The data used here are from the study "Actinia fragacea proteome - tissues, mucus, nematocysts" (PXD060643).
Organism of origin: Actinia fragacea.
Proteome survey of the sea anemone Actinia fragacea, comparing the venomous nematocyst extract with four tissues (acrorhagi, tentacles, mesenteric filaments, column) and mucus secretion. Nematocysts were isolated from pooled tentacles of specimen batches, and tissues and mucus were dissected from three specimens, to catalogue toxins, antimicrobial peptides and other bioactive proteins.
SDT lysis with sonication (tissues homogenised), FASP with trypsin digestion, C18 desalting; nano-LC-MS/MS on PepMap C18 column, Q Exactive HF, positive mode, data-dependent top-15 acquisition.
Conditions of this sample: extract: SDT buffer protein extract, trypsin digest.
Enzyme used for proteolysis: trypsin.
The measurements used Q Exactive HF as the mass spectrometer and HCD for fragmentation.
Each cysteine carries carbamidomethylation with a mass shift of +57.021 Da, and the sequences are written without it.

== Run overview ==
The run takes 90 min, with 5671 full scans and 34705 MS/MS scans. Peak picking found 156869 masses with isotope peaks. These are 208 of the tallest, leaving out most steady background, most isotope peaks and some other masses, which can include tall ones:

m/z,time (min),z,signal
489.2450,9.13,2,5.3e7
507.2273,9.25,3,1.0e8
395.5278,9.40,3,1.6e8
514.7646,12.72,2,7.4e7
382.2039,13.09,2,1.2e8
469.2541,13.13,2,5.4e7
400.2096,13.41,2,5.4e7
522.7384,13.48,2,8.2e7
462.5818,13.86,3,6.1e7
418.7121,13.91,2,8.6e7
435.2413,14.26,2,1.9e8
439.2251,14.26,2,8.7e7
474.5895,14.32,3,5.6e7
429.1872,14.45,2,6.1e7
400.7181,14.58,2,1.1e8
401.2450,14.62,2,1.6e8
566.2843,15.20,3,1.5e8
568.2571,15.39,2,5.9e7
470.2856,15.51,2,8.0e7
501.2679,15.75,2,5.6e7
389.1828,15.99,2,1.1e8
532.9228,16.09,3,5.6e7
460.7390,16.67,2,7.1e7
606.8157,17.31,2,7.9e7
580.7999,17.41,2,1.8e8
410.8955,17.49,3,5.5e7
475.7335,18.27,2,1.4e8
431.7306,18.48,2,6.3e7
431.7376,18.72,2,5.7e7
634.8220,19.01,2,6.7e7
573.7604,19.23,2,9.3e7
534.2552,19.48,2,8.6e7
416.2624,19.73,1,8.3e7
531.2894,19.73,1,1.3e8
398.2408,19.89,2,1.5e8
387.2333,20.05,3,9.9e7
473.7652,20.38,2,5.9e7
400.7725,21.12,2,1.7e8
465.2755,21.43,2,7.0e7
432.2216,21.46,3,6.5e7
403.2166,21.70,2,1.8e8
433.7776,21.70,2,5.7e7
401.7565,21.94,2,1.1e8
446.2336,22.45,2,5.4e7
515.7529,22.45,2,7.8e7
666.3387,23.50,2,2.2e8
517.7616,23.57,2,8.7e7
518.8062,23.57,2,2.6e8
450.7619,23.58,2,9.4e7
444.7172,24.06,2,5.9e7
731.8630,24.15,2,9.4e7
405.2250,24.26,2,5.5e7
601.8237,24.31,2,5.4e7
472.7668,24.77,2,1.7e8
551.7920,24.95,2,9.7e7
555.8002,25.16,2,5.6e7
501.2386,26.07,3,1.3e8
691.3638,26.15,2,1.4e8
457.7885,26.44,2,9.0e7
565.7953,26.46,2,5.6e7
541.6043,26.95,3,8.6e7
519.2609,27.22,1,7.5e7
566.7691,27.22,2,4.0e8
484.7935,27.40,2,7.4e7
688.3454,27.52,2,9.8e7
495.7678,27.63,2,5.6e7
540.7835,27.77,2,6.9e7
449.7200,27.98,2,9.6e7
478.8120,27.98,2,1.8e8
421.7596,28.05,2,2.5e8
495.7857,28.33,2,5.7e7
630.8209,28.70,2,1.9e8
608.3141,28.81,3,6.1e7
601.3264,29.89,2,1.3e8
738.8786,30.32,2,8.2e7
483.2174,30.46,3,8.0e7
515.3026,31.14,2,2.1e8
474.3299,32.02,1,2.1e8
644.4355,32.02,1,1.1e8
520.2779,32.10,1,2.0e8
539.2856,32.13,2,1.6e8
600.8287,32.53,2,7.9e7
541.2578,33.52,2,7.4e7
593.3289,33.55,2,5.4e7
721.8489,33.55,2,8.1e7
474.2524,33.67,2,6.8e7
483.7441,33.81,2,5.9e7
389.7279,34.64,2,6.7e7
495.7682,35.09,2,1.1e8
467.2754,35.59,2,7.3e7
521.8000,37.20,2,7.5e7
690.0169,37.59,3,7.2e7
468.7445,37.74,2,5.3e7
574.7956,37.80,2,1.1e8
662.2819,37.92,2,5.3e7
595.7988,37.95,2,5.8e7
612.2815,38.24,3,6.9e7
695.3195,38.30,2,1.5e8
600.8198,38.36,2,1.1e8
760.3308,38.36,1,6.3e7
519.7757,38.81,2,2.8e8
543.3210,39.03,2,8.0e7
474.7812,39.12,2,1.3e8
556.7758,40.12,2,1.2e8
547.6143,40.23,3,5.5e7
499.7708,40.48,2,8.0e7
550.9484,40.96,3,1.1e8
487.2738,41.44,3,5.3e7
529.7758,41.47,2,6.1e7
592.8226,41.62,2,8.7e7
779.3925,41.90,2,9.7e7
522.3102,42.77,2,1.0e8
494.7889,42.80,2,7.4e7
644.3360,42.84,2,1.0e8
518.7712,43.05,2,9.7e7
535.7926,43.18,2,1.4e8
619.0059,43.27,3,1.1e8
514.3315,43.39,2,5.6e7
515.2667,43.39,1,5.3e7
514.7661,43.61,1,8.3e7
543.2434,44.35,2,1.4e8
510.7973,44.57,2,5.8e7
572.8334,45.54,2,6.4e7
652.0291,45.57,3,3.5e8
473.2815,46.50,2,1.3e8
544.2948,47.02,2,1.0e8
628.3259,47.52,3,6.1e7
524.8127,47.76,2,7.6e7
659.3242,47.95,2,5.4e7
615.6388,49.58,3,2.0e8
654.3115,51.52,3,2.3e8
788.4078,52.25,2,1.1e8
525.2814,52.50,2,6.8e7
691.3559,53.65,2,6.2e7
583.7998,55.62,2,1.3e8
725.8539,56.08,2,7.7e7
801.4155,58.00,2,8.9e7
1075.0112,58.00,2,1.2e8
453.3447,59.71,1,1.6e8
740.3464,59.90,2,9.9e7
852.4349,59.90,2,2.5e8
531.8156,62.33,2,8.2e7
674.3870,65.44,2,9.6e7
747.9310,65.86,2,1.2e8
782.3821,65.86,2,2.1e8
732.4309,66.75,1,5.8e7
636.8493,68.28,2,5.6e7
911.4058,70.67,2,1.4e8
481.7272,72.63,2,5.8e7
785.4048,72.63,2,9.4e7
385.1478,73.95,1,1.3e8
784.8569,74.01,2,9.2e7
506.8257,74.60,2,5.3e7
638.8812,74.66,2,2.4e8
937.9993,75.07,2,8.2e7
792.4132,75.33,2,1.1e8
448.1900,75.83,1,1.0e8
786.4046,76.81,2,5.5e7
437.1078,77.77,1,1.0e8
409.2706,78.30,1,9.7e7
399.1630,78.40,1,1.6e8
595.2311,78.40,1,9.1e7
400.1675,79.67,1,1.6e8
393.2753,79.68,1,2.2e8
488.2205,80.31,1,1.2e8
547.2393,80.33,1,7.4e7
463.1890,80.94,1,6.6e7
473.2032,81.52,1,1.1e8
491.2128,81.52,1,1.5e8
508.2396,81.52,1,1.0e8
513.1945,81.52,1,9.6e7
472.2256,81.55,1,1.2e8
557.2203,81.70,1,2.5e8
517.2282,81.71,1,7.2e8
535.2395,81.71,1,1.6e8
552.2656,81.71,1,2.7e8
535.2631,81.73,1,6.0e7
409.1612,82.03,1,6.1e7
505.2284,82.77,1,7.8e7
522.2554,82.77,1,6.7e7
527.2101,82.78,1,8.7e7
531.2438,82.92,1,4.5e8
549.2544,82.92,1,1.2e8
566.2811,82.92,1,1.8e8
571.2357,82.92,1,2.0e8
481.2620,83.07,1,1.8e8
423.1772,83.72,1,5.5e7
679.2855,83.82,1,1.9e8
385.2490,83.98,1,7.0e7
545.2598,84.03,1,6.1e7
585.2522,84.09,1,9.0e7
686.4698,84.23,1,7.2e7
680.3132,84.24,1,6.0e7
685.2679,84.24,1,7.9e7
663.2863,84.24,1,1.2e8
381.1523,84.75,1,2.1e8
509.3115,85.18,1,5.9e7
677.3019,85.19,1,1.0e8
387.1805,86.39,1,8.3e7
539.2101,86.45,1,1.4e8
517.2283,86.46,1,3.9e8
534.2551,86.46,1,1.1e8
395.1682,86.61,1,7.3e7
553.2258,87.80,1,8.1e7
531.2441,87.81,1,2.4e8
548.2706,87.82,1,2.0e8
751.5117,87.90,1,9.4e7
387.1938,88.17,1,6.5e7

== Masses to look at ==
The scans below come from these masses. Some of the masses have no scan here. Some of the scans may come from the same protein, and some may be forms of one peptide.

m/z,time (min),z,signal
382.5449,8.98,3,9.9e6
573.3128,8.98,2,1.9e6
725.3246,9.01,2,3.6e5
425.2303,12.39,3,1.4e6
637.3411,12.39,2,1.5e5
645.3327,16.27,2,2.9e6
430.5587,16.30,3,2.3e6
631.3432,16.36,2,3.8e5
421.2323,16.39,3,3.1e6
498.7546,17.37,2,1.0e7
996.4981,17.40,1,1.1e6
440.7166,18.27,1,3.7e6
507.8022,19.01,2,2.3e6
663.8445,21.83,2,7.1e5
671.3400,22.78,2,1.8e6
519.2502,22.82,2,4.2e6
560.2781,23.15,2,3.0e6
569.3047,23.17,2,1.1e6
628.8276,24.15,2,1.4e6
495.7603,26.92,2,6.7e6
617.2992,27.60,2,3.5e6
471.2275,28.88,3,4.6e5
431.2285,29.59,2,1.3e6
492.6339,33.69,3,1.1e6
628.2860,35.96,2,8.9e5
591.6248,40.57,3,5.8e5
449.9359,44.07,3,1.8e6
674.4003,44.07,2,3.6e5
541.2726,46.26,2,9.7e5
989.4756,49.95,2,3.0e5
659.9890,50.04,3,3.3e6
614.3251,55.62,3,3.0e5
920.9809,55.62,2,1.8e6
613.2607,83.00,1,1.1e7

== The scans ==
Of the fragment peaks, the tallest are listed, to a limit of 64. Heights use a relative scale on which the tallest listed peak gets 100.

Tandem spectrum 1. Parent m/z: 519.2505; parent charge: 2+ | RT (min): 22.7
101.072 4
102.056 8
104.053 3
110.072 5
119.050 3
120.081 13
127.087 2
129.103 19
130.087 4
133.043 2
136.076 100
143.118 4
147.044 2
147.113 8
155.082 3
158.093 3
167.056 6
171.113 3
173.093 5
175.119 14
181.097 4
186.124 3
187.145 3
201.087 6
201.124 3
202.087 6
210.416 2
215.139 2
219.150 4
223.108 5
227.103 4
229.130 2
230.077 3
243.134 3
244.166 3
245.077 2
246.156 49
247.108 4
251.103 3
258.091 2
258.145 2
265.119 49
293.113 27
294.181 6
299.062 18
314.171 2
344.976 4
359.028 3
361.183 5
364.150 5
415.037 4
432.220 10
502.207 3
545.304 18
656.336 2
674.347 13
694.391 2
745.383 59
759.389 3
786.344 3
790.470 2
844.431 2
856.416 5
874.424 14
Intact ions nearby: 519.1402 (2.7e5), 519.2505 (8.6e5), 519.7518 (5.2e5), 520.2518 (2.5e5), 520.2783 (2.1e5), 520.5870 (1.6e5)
Proposed peptides: {"YEAELADAR": "near certain, 99%"}
From: Lamin-A-like isoform X2 (LOC116306100, A0A6P8IXY5, Actinia tenebrosa)
Marked peaks:
136.076	imm Y
745.383	y7
246.156	y2
265.119	a2
293.113	b2
545.304	y5
874.424	y8
175.119	y1
674.347	y6
432.220	y4
102.056	imm E
201.087	int. EA
364.150	b3
856.416	y8-H2O
173.093	int. EA-CO
361.183	y3
158.093	y1-NH3
243.134	int. EL
314.171	int. AEL
229.130	y2-NH3
656.336	y6-H2O
215.139	int. EL-CO

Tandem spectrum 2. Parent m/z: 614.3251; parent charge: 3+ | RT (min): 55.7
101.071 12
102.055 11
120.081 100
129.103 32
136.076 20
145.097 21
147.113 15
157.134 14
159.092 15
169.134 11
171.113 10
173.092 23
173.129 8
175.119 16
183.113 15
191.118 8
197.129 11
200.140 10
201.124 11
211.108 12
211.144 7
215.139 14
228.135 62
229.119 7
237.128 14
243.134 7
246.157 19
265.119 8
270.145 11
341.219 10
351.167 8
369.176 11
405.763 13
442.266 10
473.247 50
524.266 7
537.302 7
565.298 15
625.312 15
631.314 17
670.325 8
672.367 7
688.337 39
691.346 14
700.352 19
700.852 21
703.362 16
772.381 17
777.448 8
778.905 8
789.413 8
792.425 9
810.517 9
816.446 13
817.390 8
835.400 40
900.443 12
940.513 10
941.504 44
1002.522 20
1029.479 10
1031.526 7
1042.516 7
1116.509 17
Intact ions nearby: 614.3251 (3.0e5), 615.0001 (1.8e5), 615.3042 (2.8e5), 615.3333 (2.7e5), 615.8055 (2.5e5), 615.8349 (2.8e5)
Proposed peptides: {"LNITPPSSPVFGGTPGSGR": "near certain, 99%"}
From: Lamin-A-like isoform X2 (LOC116306100, A0A6P8IXY5, Actinia tenebrosa)
Marked peaks:
120.081	imm F
228.135	b2
473.247	y5
835.400	y9
688.337	y8
700.852	y15²⁺ isotope
700.352	y15²⁺
631.314	y7
175.119	y1
565.298	int. PPSSPV
691.346	y15-H2O²⁺
215.139	int. IT
237.128	y5²⁺
211.108	b2-NH3
369.176	int. PPSS
169.134	int. PV-CO
197.129	int. PV
200.140	a2
442.266	b4
341.219	b3
792.425	b8-H2O
670.325	y8-H2O
817.390	y9-H2O
1031.526	y11

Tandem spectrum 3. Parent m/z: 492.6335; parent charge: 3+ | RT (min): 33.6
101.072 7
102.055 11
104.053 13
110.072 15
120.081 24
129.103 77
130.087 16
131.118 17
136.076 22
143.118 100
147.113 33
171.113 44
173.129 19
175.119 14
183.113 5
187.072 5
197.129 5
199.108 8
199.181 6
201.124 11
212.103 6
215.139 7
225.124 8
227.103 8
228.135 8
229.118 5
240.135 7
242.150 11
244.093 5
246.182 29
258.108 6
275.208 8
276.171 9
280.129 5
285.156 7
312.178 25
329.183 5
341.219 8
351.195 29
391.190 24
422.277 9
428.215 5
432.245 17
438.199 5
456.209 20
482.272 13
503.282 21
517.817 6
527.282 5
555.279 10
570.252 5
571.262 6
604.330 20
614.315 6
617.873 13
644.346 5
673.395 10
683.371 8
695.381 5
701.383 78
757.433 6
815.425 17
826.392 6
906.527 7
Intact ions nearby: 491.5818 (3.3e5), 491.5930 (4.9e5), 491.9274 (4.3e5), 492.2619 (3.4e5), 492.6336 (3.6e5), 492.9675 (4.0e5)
Proposed peptides: {"LQSLKEELIFKK": "near certain, 99%"}
From: Lamin-A-like isoform X2 (LOC116306100, A0A6P8IXY5, Actinia tenebrosa)
Marked peaks:
129.103	y1-H2O
147.113	y1
120.081	imm F
130.087	y1-NH3
617.873	y10²⁺
102.055	imm E
242.150	b2
673.395	y11-NH3²⁺
422.277	y3
275.208	y2
225.124	b2-NH3
906.527	y7
101.072	imm Q
517.817	y8²⁺
329.183	b3

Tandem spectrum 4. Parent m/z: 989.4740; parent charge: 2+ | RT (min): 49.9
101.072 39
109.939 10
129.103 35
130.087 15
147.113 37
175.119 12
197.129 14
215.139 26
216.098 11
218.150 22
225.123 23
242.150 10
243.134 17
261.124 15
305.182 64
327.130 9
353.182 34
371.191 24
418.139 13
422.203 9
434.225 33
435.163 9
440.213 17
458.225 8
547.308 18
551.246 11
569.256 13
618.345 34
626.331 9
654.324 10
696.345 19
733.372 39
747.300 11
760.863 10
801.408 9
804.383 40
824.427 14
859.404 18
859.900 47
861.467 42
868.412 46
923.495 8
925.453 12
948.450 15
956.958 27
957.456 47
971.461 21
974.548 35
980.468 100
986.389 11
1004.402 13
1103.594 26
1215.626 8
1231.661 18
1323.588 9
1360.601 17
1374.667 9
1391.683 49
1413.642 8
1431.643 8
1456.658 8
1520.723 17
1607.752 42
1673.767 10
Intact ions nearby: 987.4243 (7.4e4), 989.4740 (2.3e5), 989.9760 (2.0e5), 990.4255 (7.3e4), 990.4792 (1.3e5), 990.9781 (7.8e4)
Proposed peptides: {"ELQSECQELKDALESAK": "near certain, 99%"}
From: Lamin-A-like isoform X2 (LOC116306100, A0A6P8IXY5, Actinia tenebrosa)
Marked peaks:
980.468	prec-H2O²⁺
305.182	y3
1391.683	y12
859.900	y15-NH3²⁺
868.412	y15²⁺
1607.752	y14
861.467	y8
804.383	y14²⁺
101.072	imm Q
733.372	y7
147.113	y1
974.548	y9
129.103	y1-H2O
353.182	b3-H2O
618.345	y6
434.225	y4
215.139	a2
1103.594	y10
371.191	b3
225.123	b2-H2O
218.150	y2
696.345	y12²⁺
1231.661	y11
859.404	y15-H2O²⁺
547.308	y5
1360.601	b11
440.213	b4-H2O
243.134	b2
1520.723	y13
130.087	y1-NH3
569.256	b5-H2O
1004.402	b8
418.139	int. ECQ
747.300	b6
986.389	b8-H2O
216.098	int. QS
760.863	y13²⁺
242.150	int. LQ
1673.767	b14
1374.667	y12-NH3
1413.642	b12-H2O
458.225	b4
1431.643	b12

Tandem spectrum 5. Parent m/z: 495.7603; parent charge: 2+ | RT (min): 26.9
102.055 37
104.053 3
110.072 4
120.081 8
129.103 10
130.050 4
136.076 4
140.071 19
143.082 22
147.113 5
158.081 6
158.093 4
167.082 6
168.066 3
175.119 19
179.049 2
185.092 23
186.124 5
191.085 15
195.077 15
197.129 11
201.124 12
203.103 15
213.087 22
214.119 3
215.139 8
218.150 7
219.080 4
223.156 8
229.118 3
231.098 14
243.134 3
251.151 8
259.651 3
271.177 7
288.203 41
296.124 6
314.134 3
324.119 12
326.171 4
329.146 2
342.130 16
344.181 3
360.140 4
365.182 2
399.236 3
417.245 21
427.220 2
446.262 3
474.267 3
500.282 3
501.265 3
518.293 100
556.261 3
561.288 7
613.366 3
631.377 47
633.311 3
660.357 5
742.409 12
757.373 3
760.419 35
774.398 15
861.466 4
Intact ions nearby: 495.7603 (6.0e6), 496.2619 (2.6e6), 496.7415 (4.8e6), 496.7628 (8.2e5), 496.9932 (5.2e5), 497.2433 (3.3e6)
Proposed peptides: {"ETEITELR": "near certain, 99%"}
From: Lamin-A-like isoform X2 (LOC116306100, A0A6P8IXY5, Actinia tenebrosa)
Marked peaks:
518.293	y4
631.377	y5
288.203	y2
102.055	a1
760.419	y6
213.087	b2-H2O
417.245	y3
175.119	y1
342.130	b3-H2O
203.103	a2
231.098	b2
742.409	y6-H2O
197.129	int. IT-H2O
215.139	int. IT
271.177	y2-NH3
326.171	int. TEI-H2O
861.466	y7
158.093	y1-NH3
360.140	b3
501.265	y4-NH3
344.181	int. TEI
243.134	int. EI
259.651	y4²⁺
399.236	y3-H2O
613.366	y5-H2O
500.282	y4-H2O
556.261	b5-H2O

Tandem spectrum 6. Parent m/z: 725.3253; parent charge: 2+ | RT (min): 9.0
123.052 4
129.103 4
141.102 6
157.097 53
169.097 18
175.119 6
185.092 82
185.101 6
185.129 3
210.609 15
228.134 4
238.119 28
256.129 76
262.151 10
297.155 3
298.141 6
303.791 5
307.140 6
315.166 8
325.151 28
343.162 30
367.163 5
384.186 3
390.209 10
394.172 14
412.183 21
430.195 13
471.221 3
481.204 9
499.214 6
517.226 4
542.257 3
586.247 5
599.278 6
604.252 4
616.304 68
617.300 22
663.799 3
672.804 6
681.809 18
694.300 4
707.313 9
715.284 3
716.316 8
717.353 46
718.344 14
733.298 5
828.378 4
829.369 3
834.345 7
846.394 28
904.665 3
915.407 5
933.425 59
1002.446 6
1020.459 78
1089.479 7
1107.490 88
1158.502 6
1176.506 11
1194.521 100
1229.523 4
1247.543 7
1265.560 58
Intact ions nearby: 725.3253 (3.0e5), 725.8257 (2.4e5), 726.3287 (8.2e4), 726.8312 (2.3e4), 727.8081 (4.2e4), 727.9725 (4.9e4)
Proposed peptides: {"SPASSSSQ(deam)TPEQSR": "near certain, 99%"}
From: Lamin-A-like isoform X2 (LOC116306100, A0A6P8IXY5, Actinia tenebrosa)
Marked peaks:
1194.521	y11
1107.490	y10
185.092	b2
1020.459	y9
256.129	b3
616.304	y5
933.425	y8
1265.560	y12
157.097	a2
717.353	y6
343.162	b4
846.394	y7
238.119	b3-H2O
325.151	b4-H2O
412.183	b5-H2O
169.097	int. PA
681.809	y13²⁺
430.195	b5
1176.506	y11-H2O
262.151	y2
390.209	y3
716.316	prec-H2O²⁺
315.166	a4
1247.543	y12-H2O
1089.479	y10-H2O
834.345	b9
672.804	y13-H2O²⁺
1002.446	y9-H2O
141.102	int. PA-CO
499.214	b6-H2O
175.119	y1
599.278	y5-NH3
733.298	b8
915.407	y8-H2O
586.247	b7-H2O
228.134	a3
828.378	y7-H2O
517.226	b6
604.252	b7
715.284	b8-H2O
829.369	y7-NH3

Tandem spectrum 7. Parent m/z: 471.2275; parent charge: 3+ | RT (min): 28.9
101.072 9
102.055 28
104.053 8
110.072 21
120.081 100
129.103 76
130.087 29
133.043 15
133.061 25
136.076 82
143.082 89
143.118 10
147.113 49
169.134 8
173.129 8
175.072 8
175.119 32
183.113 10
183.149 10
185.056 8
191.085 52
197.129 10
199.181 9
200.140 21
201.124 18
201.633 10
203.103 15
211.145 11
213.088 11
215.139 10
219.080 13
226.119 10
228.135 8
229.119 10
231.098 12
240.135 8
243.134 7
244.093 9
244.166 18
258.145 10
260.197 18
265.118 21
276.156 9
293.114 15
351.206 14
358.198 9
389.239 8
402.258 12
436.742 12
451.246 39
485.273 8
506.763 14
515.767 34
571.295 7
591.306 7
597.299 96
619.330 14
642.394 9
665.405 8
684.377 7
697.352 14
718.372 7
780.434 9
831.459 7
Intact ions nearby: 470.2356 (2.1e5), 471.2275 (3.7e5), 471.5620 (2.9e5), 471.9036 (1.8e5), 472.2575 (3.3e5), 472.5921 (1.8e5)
Proposed peptides: {"SMYEAELADARR": "near certain, 99%"}
From: Lamin-A-like isoform X2 (LOC116306100, A0A6P8IXY5, Actinia tenebrosa)
Marked peaks:
597.299	y10²⁺
136.076	imm Y
191.085	a2
451.246	y8²⁺
515.767	y9²⁺
175.119	y1
102.055	imm E
351.206	y6²⁺
506.763	y9-H2O²⁺
219.080	b2
402.258	y3
201.633	y3²⁺
104.053	imm M
684.377	y6-NH3
571.295	y5-NH3

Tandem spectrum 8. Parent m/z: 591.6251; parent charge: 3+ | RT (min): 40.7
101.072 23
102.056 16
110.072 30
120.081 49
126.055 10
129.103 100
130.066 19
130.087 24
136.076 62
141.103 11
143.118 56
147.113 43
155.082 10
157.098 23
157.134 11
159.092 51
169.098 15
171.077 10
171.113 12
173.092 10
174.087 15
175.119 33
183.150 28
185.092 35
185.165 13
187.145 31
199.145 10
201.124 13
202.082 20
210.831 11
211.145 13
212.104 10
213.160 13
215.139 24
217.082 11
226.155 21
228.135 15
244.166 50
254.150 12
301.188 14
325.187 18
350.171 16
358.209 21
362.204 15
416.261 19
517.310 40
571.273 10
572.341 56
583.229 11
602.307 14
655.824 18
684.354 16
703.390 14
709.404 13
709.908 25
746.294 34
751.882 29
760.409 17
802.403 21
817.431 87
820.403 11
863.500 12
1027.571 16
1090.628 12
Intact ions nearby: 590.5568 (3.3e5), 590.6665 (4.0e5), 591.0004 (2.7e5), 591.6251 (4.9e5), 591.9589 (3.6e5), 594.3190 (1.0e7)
Proposed peptides: {"NSGDKDEPLGGWTIQR": "near certain, 99%"}
From: Lamin-A-like isoform X2 (LOC116306100, A0A6P8IXY5, Actinia tenebrosa)
Marked peaks:
817.431	y7
159.092	imm W
517.310	y4
746.294	b7
175.119	y1
101.072	imm Q
202.082	b2
416.261	y3
325.187	int. PLGG
760.409	y6
102.056	imm E
1027.571	y9
174.087	a2
228.135	int. LGG
703.390	y5

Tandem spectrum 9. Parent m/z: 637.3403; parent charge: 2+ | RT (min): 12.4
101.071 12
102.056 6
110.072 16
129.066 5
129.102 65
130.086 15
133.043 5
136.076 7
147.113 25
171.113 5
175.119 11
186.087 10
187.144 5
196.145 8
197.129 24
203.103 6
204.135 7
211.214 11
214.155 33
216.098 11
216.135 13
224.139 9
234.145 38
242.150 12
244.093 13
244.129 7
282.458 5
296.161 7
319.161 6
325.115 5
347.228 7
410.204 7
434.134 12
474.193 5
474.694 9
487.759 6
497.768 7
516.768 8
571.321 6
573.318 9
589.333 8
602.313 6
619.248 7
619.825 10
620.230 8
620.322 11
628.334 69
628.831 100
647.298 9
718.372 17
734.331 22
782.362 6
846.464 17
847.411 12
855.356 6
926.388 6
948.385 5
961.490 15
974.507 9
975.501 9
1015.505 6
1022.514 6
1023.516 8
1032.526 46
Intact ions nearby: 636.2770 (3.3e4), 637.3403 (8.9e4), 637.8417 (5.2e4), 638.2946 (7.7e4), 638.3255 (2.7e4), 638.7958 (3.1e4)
Proposed peptides: {"QLADKENQLSK": "near certain, 99%"}
From: Lamin-A-like isoform X2 (LOC116306100, A0A6P8IXY5, Actinia tenebrosa)
Marked peaks:
628.831	prec-NH3²⁺
628.334	prec-H2O²⁺
129.102	y1-H2O
1032.526	y9
234.145	y2
214.155	a2
147.113	y1
718.372	y6
846.464	y7
961.490	y8
130.086	y1-NH3
216.135	y2-H2O
244.093	int. EN
242.150	b2
101.071	a1
216.098	int. EN-CO
224.139	b2-H2O
573.318	y10²⁺
589.333	y5
1023.516	b9-NH3
516.768	y9²⁺
410.204	b4-H2O
244.129	int. DK
296.161	b3-NH3
347.228	y3
1022.514	b9-H2O
1015.505	y9-NH3
102.056	imm E
571.321	y5-H2O
782.362	b7-NH3

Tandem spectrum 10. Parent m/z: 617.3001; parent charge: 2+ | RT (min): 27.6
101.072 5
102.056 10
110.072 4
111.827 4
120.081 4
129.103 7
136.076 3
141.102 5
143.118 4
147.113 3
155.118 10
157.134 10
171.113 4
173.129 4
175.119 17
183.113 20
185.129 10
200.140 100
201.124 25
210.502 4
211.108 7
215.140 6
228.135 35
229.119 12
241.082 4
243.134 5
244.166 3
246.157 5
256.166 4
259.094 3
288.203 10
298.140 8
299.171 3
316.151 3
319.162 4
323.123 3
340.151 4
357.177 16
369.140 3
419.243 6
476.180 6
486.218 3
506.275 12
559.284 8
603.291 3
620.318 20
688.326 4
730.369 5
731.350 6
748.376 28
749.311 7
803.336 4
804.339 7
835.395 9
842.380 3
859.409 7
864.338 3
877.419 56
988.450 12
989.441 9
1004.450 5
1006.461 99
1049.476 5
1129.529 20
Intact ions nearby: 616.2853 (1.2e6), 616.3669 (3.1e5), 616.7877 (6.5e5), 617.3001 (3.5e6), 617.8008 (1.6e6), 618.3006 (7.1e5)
Proposed peptides: {"NLEEQNSMLR": "near certain, 99%"}
From: Lamin-A-like isoform X2 (LOC116306100, A0A6P8IXY5, Actinia tenebrosa)
Marked peaks:
200.140	a2
1006.461	y8
877.419	y7
228.135	b2
748.376	y6
620.318	y5
175.119	y1
357.177	b3
988.450	y8-H2O
506.275	y4
102.056	imm E
288.203	y2
989.441	y8-NH3
859.409	y7-H2O
211.108	b2-NH3
419.243	y3
731.350	y6-NH3
215.140	int. LE-CO
730.369	y6-H2O
243.134	int. LE
101.072	imm Q
340.151	b3-NH3
241.082	int. EE-H2O
259.094	int. EE
486.218	b4
603.291	y5-NH3

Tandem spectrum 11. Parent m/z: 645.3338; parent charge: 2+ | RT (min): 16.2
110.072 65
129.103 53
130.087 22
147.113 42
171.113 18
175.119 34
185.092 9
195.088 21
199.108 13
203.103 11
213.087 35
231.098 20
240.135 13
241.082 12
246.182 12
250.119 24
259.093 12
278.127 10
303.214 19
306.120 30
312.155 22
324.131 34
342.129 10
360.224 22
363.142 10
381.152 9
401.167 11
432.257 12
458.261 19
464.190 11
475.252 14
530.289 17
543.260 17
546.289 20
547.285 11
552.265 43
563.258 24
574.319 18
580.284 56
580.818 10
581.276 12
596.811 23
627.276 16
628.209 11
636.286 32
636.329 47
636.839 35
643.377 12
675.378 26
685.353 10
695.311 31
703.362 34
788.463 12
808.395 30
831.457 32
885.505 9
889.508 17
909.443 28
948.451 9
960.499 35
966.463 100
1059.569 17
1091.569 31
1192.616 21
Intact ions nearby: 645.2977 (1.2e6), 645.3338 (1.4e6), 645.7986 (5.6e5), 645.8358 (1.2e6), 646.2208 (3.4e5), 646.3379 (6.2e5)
Proposed peptides: {"ETVEKEVDNVK": "near certain, 99%"}
From: Lamin-A-like isoform X2 (LOC116306100, A0A6P8IXY5, Actinia tenebrosa)
Marked peaks:
129.103	y1-H2O
636.329	prec-H2O²⁺
147.113	y1
960.499	y8
213.087	b2-H2O
703.362	y6
831.457	y7
312.155	b3-H2O
130.087	y1-NH3
360.224	y3
231.098	b2
458.261	int. TVEK
574.319	y5
1059.569	y9
530.289	y9²⁺
475.252	y4
246.182	y2
203.103	a2
580.818	y10²⁺
685.353	y6-H2O
Further peaks fit a co-eluting peptide: EGHGTIDSGNFR, charge 2, m/z 645.30; its peaks: y1 175.119, b3 324.131, b4 381.152, y5 580.284, y6 695.311, y7 808.395, y8 909.443, y9 966.463

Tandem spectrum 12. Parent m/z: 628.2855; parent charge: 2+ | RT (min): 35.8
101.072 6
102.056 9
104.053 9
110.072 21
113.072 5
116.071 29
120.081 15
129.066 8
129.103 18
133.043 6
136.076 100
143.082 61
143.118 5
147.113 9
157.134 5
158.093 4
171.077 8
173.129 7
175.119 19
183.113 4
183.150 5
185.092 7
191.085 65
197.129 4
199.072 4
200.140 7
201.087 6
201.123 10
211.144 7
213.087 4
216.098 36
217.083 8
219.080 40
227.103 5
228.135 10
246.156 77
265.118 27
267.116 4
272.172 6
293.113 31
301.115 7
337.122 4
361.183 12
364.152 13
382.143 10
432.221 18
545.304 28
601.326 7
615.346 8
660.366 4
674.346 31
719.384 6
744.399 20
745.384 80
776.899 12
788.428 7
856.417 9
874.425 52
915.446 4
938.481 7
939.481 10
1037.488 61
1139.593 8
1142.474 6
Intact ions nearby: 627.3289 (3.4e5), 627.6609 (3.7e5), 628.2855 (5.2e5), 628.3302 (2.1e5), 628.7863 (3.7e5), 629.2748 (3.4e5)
Against scan 7, this peptide measures about 156.10 Da lighter. Shared peaks include scan 7's b2 and y1. Shifted by that mass: that scan's y3 to 246.156 (y2 here).
Proposed peptides: {"SMYEAELADAR": "near certain, 99%"}
From: Lamin-A-like isoform X2 (LOC116306100, A0A6P8IXY5, Actinia tenebrosa)
Marked peaks:
136.076	imm Y
745.384	y7
246.156	y2
191.085	a2
1037.488	y9
874.425	y8
219.080	b2
674.346	y6
293.113	int. YE
545.304	y5
265.118	int. YE-CO
175.119	y1
432.221	y4
364.152	int. YEA
361.183	y3
382.143	b3
102.056	imm E
104.053	imm M
856.417	y8-H2O
201.087	int. EA
158.093	y1-NH3

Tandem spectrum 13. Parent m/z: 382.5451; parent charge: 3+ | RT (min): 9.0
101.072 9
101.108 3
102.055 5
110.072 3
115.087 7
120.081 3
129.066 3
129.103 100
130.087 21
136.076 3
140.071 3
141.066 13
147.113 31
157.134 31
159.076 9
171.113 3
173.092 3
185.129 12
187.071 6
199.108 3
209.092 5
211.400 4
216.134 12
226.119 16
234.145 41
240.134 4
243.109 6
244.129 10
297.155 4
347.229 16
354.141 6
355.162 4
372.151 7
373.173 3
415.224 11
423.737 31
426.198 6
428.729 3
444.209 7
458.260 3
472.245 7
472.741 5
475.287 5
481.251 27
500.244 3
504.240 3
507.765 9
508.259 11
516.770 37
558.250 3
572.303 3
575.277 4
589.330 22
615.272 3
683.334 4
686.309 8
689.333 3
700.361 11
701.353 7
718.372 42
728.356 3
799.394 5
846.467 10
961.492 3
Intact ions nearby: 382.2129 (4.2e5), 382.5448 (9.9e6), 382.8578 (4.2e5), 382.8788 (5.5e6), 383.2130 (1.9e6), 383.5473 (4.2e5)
Against scan 9, the neutral mass is about 128.05 Da lighter. The peaks in common include scan 9's y1, y2, y3, y5, y6, y7, y8 and y9²⁺.
Proposed peptides: {"LADKENQLSK": "near certain, 99%"}
From: Lamin-A-like isoform X2 (LOC116306100, A0A6P8IXY5, Actinia tenebrosa)
Marked peaks:
129.103	y1-H2O
718.372	y6
234.145	y2
516.770	y9²⁺
423.737	y7²⁺
147.113	y1
157.134	a2
481.251	y8²⁺
589.330	y5
130.087	y1-NH3
347.229	y3
216.134	y2-H2O
185.129	b2
508.259	y9-NH3²⁺
700.361	y6-H2O
415.224	y7-NH3²⁺
846.467	y7
244.129	int. DK
101.072	imm Q
507.765	y9-H2O²⁺
159.076	int. AD-CO
372.151	int. ENQ
701.353	y6-NH3
444.209	int. ADKE
472.245	y8-H2O²⁺
187.071	int. AD
243.109	int. NQ
354.141	int. ENQ-H2O
799.394	b7
472.741	y8-NH3²⁺
102.055	imm E
475.287	y4
355.162	int. DKE-H2O
961.492	y8
458.260	y4-NH3
572.303	y5-NH3
101.108	imm K
373.173	int. DKE
500.244	int. KENQ

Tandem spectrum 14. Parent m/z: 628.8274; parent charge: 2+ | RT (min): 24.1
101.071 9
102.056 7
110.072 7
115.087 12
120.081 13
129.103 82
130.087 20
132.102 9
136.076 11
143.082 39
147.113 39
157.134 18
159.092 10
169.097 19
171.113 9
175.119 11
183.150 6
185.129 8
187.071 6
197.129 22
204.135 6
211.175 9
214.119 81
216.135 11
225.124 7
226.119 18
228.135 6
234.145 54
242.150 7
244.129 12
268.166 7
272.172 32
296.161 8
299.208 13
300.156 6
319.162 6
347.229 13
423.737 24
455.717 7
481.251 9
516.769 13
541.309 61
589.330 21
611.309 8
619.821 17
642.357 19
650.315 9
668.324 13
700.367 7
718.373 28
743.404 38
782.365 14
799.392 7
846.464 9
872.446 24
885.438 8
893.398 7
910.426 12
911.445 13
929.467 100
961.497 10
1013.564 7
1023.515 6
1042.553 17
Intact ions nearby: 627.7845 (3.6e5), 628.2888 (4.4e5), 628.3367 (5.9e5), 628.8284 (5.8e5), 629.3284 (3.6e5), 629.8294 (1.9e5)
Against scan 9, this peptide measures about 17.03 Da lighter. The peaks in common include scan 9's y1, y2, y3, y5, y6, y7, y8 and y9²⁺. Shifted by that mass: that scan's b2 to 225.124.
Proposed peptides: {"(pyro)-QLADKENQLSK": "near certain, 99%"}
From: Lamin-A-like isoform X2 (LOC116306100, A0A6P8IXY5, Actinia tenebrosa)
Marked peaks:
129.103	y1-H2O
234.145	y2
147.113	y1
718.373	y6
423.737	y7²⁺
197.129	a2
589.330	y5
130.087	y1-NH3
619.821	prec-H2O²⁺
782.365	b7
347.229	y3
668.324	b6
516.769	y9²⁺
910.426	b8
216.135	y2-H2O
961.497	y8
846.464	y7
481.251	y8²⁺
650.315	b6-H2O
101.071	imm Q
296.161	b3
268.166	a3
225.124	b2
102.056	imm E
455.717	b8²⁺
893.398	b8-NH3
700.367	y6-H2O
300.156	int. LAD
1023.515	b9

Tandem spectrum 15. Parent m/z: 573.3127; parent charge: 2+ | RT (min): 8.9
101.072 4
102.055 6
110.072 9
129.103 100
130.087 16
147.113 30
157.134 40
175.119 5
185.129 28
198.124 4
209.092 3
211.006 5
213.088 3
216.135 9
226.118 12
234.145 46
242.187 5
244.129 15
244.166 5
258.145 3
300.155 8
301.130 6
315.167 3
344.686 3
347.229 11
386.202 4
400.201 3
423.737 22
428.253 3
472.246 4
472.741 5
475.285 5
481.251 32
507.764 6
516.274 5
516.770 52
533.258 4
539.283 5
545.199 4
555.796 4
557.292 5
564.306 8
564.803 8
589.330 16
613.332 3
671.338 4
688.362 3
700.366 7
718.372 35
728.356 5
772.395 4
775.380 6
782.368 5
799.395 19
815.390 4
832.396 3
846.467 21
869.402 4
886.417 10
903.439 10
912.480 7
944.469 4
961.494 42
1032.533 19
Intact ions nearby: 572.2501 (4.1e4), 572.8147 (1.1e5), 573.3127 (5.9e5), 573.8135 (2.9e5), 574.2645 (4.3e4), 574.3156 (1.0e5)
The same neutral mass as scan 13, at another charge and at about the same time. Shared peaks include scan 13's y4, y5, y6, y7, y7²⁺, y8, y8²⁺ and y9²⁺.
Proposed peptides: {"LADKENQLSK": "near certain, 99%"}
From: Lamin-A-like isoform X2 (LOC116306100, A0A6P8IXY5, Actinia tenebrosa)
Marked peaks:
129.103	y1-H2O
516.770	y9²⁺
234.145	y2
961.494	y8
157.134	a2
718.372	y6
481.251	y8²⁺
147.113	y1
185.129	b2
423.737	y7²⁺
846.467	y7
799.395	b7
1032.533	y9
130.087	y1-NH3
589.330	y5
244.129	int. DK
347.229	y3
216.135	y2-H2O
300.155	b3
564.803	prec-NH3²⁺
564.306	prec-H2O²⁺
700.366	y6-H2O
912.480	b8
507.764	y9-H2O²⁺
102.055	imm E
475.285	y4
557.292	b5
472.741	y8-NH3²⁺
539.283	b5-H2O
782.368	b7-NH3
944.469	y8-NH3
472.246	y8-H2O²⁺
671.338	b6
101.072	imm Q
315.167	int. ADK
428.253	b4
400.201	b7²⁺
258.145	int. KE

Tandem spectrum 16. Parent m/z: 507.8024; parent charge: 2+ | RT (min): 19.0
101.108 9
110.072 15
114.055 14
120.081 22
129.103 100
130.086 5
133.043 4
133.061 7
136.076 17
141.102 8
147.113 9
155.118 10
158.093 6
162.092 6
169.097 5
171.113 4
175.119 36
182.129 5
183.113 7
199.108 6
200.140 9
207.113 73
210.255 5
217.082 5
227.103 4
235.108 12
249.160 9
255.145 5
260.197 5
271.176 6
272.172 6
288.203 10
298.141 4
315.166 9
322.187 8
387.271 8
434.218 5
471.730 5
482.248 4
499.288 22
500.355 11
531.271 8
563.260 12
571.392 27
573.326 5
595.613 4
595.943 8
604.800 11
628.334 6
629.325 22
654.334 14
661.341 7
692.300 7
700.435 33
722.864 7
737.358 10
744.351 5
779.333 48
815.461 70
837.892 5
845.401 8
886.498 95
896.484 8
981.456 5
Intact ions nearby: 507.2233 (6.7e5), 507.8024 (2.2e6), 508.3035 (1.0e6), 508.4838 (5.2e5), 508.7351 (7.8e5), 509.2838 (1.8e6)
Proposed peptides: {"KADEAIVLR": "near certain, 99%"}
From: Lamin-A-like isoform X2 (LOC116306100, A0A6P8IXY5, Actinia tenebrosa)
Marked peaks:
886.498	y8
815.461	y7
175.119	y1
700.435	y6
571.392	y5
499.288	prec-NH3²⁺
500.355	y4
288.203	y2
200.140	b2
101.108	a1
315.166	b3
387.271	y3
183.113	b2-NH3
158.093	y1-NH3
271.176	y2-NH3
628.334	b6
182.129	b2-H2O
298.141	b3-NH3

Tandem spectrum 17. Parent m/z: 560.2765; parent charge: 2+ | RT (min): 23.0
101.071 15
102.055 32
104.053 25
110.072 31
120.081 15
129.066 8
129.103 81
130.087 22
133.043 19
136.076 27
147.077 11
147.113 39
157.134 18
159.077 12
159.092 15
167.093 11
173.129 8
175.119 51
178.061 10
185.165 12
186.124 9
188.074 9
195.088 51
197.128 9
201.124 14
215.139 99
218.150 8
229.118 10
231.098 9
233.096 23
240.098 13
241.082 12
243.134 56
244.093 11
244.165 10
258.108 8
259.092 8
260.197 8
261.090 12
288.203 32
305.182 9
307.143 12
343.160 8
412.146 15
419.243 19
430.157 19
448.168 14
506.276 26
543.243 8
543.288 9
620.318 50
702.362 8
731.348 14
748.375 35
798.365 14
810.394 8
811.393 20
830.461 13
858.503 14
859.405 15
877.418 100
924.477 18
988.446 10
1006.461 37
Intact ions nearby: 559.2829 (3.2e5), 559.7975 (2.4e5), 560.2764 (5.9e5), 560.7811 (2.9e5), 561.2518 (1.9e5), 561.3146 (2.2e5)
Compared with scan 10, this peptide measures about 114.05 Da lighter. Shared peaks include scan 10's y1, y2, y3, y4, y5, y6, y7 and y8. Shifted by that mass: that scan's b3 to 243.134 (b2 here).
Proposed peptides: {"LEEQNSMLR": "near certain, 99%"}
From: Lamin-A-like isoform X2 (LOC116306100, A0A6P8IXY5, Actinia tenebrosa)
Marked peaks:
877.418	y7
215.139	a2
243.134	b2
175.119	y1
620.318	y5
1006.461	y8
748.375	y6
102.055	imm E
288.203	y2
506.276	y4
104.053	imm M
419.243	y3
101.071	imm Q
859.405	y7-H2O
731.348	y6-NH3
240.098	int. EQ-H2O
241.082	int. EE-H2O
988.446	y8-H2O
231.098	int. EE-CO
259.092	int. EE
258.108	int. EQ

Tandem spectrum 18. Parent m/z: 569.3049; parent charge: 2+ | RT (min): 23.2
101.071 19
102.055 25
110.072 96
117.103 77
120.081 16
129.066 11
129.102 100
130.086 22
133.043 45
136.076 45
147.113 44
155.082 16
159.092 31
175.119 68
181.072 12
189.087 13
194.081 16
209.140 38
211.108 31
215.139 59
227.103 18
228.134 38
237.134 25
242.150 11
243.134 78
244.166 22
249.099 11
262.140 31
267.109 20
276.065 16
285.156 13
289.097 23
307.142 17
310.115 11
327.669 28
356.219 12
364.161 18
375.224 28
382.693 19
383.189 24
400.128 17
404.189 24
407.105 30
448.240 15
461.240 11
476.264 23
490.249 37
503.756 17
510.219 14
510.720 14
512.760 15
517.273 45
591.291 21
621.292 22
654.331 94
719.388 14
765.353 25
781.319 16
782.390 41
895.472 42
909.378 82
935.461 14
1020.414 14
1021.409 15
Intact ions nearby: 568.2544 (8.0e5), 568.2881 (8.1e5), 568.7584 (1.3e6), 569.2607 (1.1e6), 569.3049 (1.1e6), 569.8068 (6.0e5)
Proposed peptides: {"LELQHLNDR": "near certain, 99%"}
From: Lamin-A-like isoform X2 (LOC116306100, A0A6P8IXY5, Actinia tenebrosa)
Marked peaks:
110.072	imm H
654.331	y5
243.134	b2
175.119	y1
215.139	a2
517.273	y4
895.472	y7
782.390	y6
327.669	y5²⁺
102.055	imm E
383.189	y6-NH3²⁺
404.189	y3
382.693	y6-H2O²⁺
101.071	imm Q
503.756	y8-H2O²⁺
448.240	y7²⁺
512.760	y8²⁺
356.219	b3

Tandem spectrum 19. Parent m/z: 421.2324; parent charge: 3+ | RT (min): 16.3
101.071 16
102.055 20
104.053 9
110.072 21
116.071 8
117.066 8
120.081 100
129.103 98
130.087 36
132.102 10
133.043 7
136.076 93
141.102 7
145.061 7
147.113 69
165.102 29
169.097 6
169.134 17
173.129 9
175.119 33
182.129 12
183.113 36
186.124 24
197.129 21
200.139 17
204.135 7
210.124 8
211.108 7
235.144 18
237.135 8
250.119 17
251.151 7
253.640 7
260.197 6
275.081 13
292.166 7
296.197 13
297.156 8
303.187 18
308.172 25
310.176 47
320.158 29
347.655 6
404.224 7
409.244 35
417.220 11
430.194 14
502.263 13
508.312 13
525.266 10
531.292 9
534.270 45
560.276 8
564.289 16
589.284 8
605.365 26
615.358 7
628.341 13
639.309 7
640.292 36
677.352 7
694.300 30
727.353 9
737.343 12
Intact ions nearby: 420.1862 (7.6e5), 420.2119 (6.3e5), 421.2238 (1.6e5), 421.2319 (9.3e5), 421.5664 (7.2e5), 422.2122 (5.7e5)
Proposed peptides: {"QVGKEDPVVYK": "near certain, 99%"}
From: Lamin-A-like isoform X2 (LOC116306100, A0A6P8IXY5, Actinia tenebrosa)
Marked peaks:
129.103	y1-H2O
136.076	imm Y
147.113	y1
310.176	y2
640.292	b6-NH3
130.087	y1-NH3
409.244	y3
320.158	b6-H2O²⁺
605.365	y5
102.055	imm E
303.187	y5²⁺
200.139	a2
101.071	a1
430.194	int. GKED
296.197	int. PVV
508.312	y4
737.343	b7-NH3
525.266	b5-NH3
210.124	b2-H2O
211.108	b2-NH3
639.309	b6-H2O
292.166	y2-H2O

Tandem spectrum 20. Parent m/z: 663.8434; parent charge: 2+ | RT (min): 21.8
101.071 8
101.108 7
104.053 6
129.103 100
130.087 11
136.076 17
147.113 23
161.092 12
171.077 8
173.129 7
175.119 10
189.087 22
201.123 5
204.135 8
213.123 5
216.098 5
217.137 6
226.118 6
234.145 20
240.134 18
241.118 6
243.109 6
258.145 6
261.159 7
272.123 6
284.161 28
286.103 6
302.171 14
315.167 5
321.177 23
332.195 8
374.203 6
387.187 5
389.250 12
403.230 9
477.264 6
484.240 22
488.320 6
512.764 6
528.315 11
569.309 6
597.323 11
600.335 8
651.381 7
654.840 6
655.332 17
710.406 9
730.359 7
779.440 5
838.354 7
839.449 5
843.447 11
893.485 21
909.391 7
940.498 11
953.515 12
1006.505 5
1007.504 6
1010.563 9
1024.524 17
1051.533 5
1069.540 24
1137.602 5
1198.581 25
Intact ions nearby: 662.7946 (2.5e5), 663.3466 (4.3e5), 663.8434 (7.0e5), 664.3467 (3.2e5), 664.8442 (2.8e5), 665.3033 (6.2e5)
Proposed peptides: {"KEETELLYSSK": "near certain, 99%"}
From: Lamin-A-like isoform X2 (LOC116306100, A0A6P8IXY5, Actinia tenebrosa)
Marked peaks:
129.103	y1-H2O
1198.581	y10
1069.540	y9
147.113	y1
321.177	y3
484.240	y4
234.145	y2
240.134	b2-H2O
136.076	imm Y
655.332	prec-NH3²⁺
130.087	y1-NH3
597.323	y5
843.447	b7
940.498	y8
710.406	y6
101.108	a1
730.359	b6
258.145	b2
654.840	prec-H2O²⁺
241.118	b2-NH3
1051.533	y9-H2O
839.449	y7
387.187	b3
1006.505	b8

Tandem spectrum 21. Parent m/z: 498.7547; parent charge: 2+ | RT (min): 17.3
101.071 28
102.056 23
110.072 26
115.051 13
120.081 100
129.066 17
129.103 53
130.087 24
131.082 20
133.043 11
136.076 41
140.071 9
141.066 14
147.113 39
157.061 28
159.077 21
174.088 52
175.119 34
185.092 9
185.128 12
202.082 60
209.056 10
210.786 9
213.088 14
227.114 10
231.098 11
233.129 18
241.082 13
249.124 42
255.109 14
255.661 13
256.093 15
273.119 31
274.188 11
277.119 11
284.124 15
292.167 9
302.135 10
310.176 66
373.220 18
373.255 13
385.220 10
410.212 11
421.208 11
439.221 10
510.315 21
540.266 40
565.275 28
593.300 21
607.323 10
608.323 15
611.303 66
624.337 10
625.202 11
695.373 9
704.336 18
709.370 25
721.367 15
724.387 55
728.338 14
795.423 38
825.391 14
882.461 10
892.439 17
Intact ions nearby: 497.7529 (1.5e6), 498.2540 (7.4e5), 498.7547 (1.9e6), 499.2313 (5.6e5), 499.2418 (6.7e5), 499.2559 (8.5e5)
Proposed peptides: {"NSALATEYK": "near certain, 99%"}
From: Lamin-A-like isoform X2 (LOC116306100, A0A6P8IXY5, Actinia tenebrosa)
Marked peaks:
310.176	y2
611.303	y5
202.082	b2
724.387	y6
129.103	y1-H2O
174.088	a2
136.076	imm Y
540.266	y4
147.113	y1
795.423	y7
273.119	b3
130.087	y1-NH3
102.056	imm E
159.077	int. SA
131.082	int. SA-CO
284.124	int. ATE-H2O
256.093	b3-NH3
255.109	b3-H2O
213.088	int. TE-H2O
141.066	int. SA-H2O
185.128	int. AL
421.208	y3-H2O
231.098	int. TE
302.135	int. ATE
439.221	y3
882.461	y8
292.167	y2-H2O

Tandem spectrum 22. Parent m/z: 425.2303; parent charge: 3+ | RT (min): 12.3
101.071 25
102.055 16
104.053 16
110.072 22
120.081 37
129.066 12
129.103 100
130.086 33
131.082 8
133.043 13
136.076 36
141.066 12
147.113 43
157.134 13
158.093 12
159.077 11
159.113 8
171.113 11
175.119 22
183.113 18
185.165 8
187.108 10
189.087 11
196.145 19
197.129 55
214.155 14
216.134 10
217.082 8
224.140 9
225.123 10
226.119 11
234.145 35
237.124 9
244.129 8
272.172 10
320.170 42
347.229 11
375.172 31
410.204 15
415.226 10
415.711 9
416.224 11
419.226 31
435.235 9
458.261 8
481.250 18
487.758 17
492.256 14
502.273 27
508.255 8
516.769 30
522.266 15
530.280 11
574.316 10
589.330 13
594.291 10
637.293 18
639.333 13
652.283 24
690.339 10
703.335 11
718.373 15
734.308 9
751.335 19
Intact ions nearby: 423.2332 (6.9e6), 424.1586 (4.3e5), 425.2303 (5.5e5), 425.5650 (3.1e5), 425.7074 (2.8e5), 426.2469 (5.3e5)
The same neutral mass as scan 9, at another charge and at about the same time. Recurring here: that scan's y1, y2, y3, y5, y6 and y9²⁺.
Proposed peptides: {"QLADKENQLSK": "near certain, 99%"}
From: Lamin-A-like isoform X2 (LOC116306100, A0A6P8IXY5, Actinia tenebrosa)
Marked peaks:
129.103	y1-H2O
147.113	y1
234.145	y2
130.086	y1-NH3
419.226	prec-H2O³⁺
516.769	y9²⁺
101.071	a1
481.250	y8²⁺
102.055	imm E
410.204	b4-H2O
718.373	y6
214.155	a2
589.330	y5
347.229	y3
415.226	y7-NH3²⁺
216.134	y2-H2O
225.123	b2-NH3
224.140	b2-H2O
458.261	y4-NH3
508.255	y9-NH3²⁺

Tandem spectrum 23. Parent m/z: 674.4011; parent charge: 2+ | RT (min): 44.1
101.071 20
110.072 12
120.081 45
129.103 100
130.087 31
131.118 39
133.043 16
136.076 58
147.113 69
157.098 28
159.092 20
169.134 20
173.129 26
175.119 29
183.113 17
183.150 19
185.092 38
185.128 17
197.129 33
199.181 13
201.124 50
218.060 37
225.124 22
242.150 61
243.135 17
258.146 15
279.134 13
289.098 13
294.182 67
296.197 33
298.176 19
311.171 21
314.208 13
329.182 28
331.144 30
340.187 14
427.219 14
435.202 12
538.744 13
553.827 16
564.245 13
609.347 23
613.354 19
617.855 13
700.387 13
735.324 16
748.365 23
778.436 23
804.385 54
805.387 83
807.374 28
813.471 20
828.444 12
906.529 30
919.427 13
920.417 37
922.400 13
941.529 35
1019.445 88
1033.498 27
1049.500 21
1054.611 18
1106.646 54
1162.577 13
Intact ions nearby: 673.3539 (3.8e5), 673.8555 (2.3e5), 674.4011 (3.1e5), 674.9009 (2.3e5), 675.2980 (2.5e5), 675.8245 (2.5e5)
Against scan 3, the neutral mass is about 128.09 Da lighter. The peaks in common include that scan's b2, b3 and y1. Shifted by that mass, divided by the ion's charge: scan 3's y3 to 294.182 (y2 here), y7 to 778.436 (y6 here), y10²⁺ to 553.827 (y9²⁺ here).
Proposed peptides: {"LQSLKEELIFK": "near certain, 99%"}
From: Lamin-A-like isoform X2 (LOC116306100, A0A6P8IXY5, Actinia tenebrosa)
Marked peaks:
129.103	y1-H2O
147.113	y1
294.182	y2
242.150	b2
1106.646	y9
120.081	imm F
941.529	b8
130.087	y1-NH3
906.529	y7
329.182	b3
609.347	y10-NH3²⁺
778.436	y6
225.124	b2-NH3
311.171	b3-H2O
101.071	imm Q
1054.611	b9
553.827	y9²⁺
617.855	y10²⁺
828.444	b7

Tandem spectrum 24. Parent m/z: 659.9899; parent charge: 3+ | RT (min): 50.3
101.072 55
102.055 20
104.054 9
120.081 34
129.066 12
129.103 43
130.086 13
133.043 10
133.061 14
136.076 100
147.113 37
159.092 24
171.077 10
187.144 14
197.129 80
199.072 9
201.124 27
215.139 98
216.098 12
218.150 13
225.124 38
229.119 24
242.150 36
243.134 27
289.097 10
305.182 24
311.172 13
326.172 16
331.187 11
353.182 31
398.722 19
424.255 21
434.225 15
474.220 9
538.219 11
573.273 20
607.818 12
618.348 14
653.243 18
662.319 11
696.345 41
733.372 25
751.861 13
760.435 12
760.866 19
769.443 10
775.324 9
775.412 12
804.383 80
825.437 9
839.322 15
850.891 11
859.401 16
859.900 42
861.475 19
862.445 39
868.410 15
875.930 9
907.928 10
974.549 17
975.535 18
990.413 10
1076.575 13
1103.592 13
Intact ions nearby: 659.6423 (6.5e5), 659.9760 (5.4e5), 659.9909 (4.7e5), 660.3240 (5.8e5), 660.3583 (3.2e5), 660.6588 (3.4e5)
Same neutral mass as scan 4, at another charge and at about the same time. Recurring here: that scan's y7, y8, y9, y10, y12²⁺, y13²⁺, y14²⁺ and y15²⁺.
Proposed peptides: {"ELQSECQELKDALESAK": "near certain, 99%"}
From: Lamin-A-like isoform X2 (LOC116306100, A0A6P8IXY5, Actinia tenebrosa)
Marked peaks:
215.139	a2
804.383	y14²⁺
101.072	imm Q
129.103	y1-H2O
859.900	y15-NH3²⁺
696.345	y12²⁺
225.124	b2-H2O
147.113	y1
242.150	int. LQ
353.182	b3-H2O
243.134	b2
201.124	y2-NH3
733.372	y7
305.182	y3
102.055	a1
760.866	y13²⁺
861.475	y8
974.549	y9
859.401	y15-H2O²⁺
434.225	y4
868.410	y15²⁺
618.348	y6
1103.592	y10
130.086	y1-NH3
751.861	y13-H2O²⁺
218.150	y2
216.098	int. QS
607.818	y11-NH3²⁺
133.043	imm C(cam)
289.097	int. CQ

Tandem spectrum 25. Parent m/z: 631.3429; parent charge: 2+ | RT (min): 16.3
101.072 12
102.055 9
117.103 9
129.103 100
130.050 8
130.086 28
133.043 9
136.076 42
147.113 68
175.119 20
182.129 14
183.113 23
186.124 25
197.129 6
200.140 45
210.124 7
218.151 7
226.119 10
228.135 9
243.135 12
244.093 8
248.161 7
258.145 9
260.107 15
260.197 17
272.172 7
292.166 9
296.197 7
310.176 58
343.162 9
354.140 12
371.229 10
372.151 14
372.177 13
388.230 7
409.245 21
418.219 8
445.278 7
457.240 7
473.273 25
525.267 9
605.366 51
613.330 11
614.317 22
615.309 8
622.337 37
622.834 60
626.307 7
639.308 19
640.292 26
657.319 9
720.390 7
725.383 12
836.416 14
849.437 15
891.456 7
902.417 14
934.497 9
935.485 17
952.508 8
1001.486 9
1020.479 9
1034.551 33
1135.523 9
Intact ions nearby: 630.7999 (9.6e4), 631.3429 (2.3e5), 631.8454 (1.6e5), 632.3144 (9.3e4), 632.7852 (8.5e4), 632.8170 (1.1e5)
The same neutral mass as scan 19, at another charge and at about the same time. Shared peaks include scan 19's y1, y2, y3 and y5.
Proposed peptides: {"QVGKEDPVVYK": "near certain, 99%"}
From: Lamin-A-like isoform X2 (LOC116306100, A0A6P8IXY5, Actinia tenebrosa)
Marked peaks:
129.103	y1-H2O
147.113	y1
622.834	prec-NH3²⁺
310.176	y2
605.366	y5
200.140	a2
136.076	imm Y
622.337	prec-H2O²⁺
1034.551	y9
130.086	y1-NH3
640.292	b6-NH3
186.124	int. GK
409.245	y3
639.308	b6-H2O
935.485	b9-NH3
849.437	y7
836.416	b8-NH3
101.072	a1
102.055	imm E
228.135	b2
934.497	b9-H2O
258.145	int. KE
292.166	y2-H2O
657.319	b6
525.267	b5-NH3
418.219	b8-H2O²⁺
952.508	b9
210.124	b2-H2O
296.197	int. PVV
720.390	y6
197.129	int. PV

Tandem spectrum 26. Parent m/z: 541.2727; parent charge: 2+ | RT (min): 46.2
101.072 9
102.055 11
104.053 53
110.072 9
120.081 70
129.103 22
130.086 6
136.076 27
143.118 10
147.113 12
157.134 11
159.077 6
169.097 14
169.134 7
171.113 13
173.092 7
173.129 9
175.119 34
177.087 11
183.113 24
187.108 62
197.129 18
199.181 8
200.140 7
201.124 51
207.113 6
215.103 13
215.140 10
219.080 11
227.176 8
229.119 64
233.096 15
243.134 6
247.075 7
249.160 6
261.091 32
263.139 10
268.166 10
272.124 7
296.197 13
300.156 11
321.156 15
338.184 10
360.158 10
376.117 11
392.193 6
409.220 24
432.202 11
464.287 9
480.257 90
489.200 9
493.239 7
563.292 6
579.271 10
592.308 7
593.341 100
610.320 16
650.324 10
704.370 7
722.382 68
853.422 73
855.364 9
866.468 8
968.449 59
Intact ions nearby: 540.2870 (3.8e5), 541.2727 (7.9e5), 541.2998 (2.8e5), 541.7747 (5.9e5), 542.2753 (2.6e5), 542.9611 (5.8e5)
Proposed peptides: {"LDMEIAAYR": "near certain, 99%"}
From: Lamin-A-like isoform X2 (LOC116306100, A0A6P8IXY5, Actinia tenebrosa)
Marked peaks:
593.341	y5
480.257	y4
853.422	y7
722.382	y6
229.119	b2
968.449	y8
104.053	imm M
201.124	a2
175.119	y1
261.091	int. ME
136.076	imm Y
409.220	y3
233.096	int. ME-CO
321.156	y2-NH3
102.055	imm E
376.117	int. DME
219.080	int. DM-CO
338.184	y2
360.158	b3
215.140	int. EI-CO
489.200	b4
247.075	int. DM
704.370	y6-H2O
243.134	int. EI
392.193	y3-NH3

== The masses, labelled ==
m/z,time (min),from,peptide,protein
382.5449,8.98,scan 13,LADKENQLSK,Lamin-A-like isoform X2 (A0A6P8IXY5)
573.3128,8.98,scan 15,LADKENQLSK,Lamin-A-like isoform X2 (A0A6P8IXY5)
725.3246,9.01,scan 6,SPASSSSQ(deam)TPEQSR,Lamin-A-like isoform X2 (A0A6P8IXY5)
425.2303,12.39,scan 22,QLADKENQLSK,Lamin-A-like isoform X2 (A0A6P8IXY5)
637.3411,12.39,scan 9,QLADKENQLSK,Lamin-A-like isoform X2 (A0A6P8IXY5)
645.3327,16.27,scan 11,ETVEKEVDNVK,Lamin-A-like isoform X2 (A0A6P8IXY5)
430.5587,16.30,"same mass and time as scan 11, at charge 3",ETVEKEVDNVK,Lamin-A-like isoform X2 (A0A6P8IXY5)
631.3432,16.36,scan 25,QVGKEDPVVYK,Lamin-A-like isoform X2 (A0A6P8IXY5)
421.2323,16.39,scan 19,QVGKEDPVVYK,Lamin-A-like isoform X2 (A0A6P8IXY5)
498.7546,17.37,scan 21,NSALATEYK,Lamin-A-like isoform X2 (A0A6P8IXY5)
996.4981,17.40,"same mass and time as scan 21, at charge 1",NSALATEYK,Lamin-A-like isoform X2 (A0A6P8IXY5)
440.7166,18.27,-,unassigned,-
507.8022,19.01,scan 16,KADEAIVLR,Lamin-A-like isoform X2 (A0A6P8IXY5)
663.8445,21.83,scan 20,KEETELLYSSK,Lamin-A-like isoform X2 (A0A6P8IXY5)
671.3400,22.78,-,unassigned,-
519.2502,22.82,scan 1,YEAELADAR,Lamin-A-like isoform X2 (A0A6P8IXY5)
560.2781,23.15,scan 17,LEEQNSMLR,Lamin-A-like isoform X2 (A0A6P8IXY5)
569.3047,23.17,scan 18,LELQHLNDR,Lamin-A-like isoform X2 (A0A6P8IXY5)
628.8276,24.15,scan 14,(pyro)-QLADKENQLSK,Lamin-A-like isoform X2 (A0A6P8IXY5)
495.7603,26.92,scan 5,ETEITELR,Lamin-A-like isoform X2 (A0A6P8IXY5)
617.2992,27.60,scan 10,NLEEQNSMLR,Lamin-A-like isoform X2 (A0A6P8IXY5)
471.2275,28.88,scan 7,SMYEAELADARR,Lamin-A-like isoform X2 (A0A6P8IXY5)
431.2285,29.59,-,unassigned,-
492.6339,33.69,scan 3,LQSLKEELIFKK,Lamin-A-like isoform X2 (A0A6P8IXY5)
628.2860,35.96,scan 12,SMYEAELADAR,Lamin-A-like isoform X2 (A0A6P8IXY5)
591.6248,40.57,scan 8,NSGDKDEPLGGWTIQR,Lamin-A-like isoform X2 (A0A6P8IXY5)
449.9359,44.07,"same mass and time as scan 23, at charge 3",LQSLKEELIFK,Lamin-A-like isoform X2 (A0A6P8IXY5)
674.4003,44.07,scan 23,LQSLKEELIFK,Lamin-A-like isoform X2 (A0A6P8IXY5)
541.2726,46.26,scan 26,LDMEIAAYR,Lamin-A-like isoform X2 (A0A6P8IXY5)
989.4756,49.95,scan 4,ELQSECQELKDALESAK,Lamin-A-like isoform X2 (A0A6P8IXY5)
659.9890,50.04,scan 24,ELQSECQELKDALESAK,Lamin-A-like isoform X2 (A0A6P8IXY5)
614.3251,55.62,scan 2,LNITPPSSPVFGGTPGSGR,Lamin-A-like isoform X2 (A0A6P8IXY5)
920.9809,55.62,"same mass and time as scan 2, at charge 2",LNITPPSSPVFGGTPGSGR,Lamin-A-like isoform X2 (A0A6P8IXY5)
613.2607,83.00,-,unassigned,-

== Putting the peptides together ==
- Scans 1, 2, 3, 4, 5, 6, 7, 8, 9, 10, 11, 12, 13, 14, 15, 16, 17, 18, 19, 20, 21, 22, 23, 24, 25 and 26: 21 peptides of Lamin-A-like isoform X2 (LOC116306100, A0A6P8IXY5, Actinia tenebrosa). These scans cover residues 7-20, 38-46, 56-65, 73-95, 114-122, 145-155, 169-185, 202-213, 268-278, 341-357, 377-385, 395-413 and 456-482 of its 573 residues.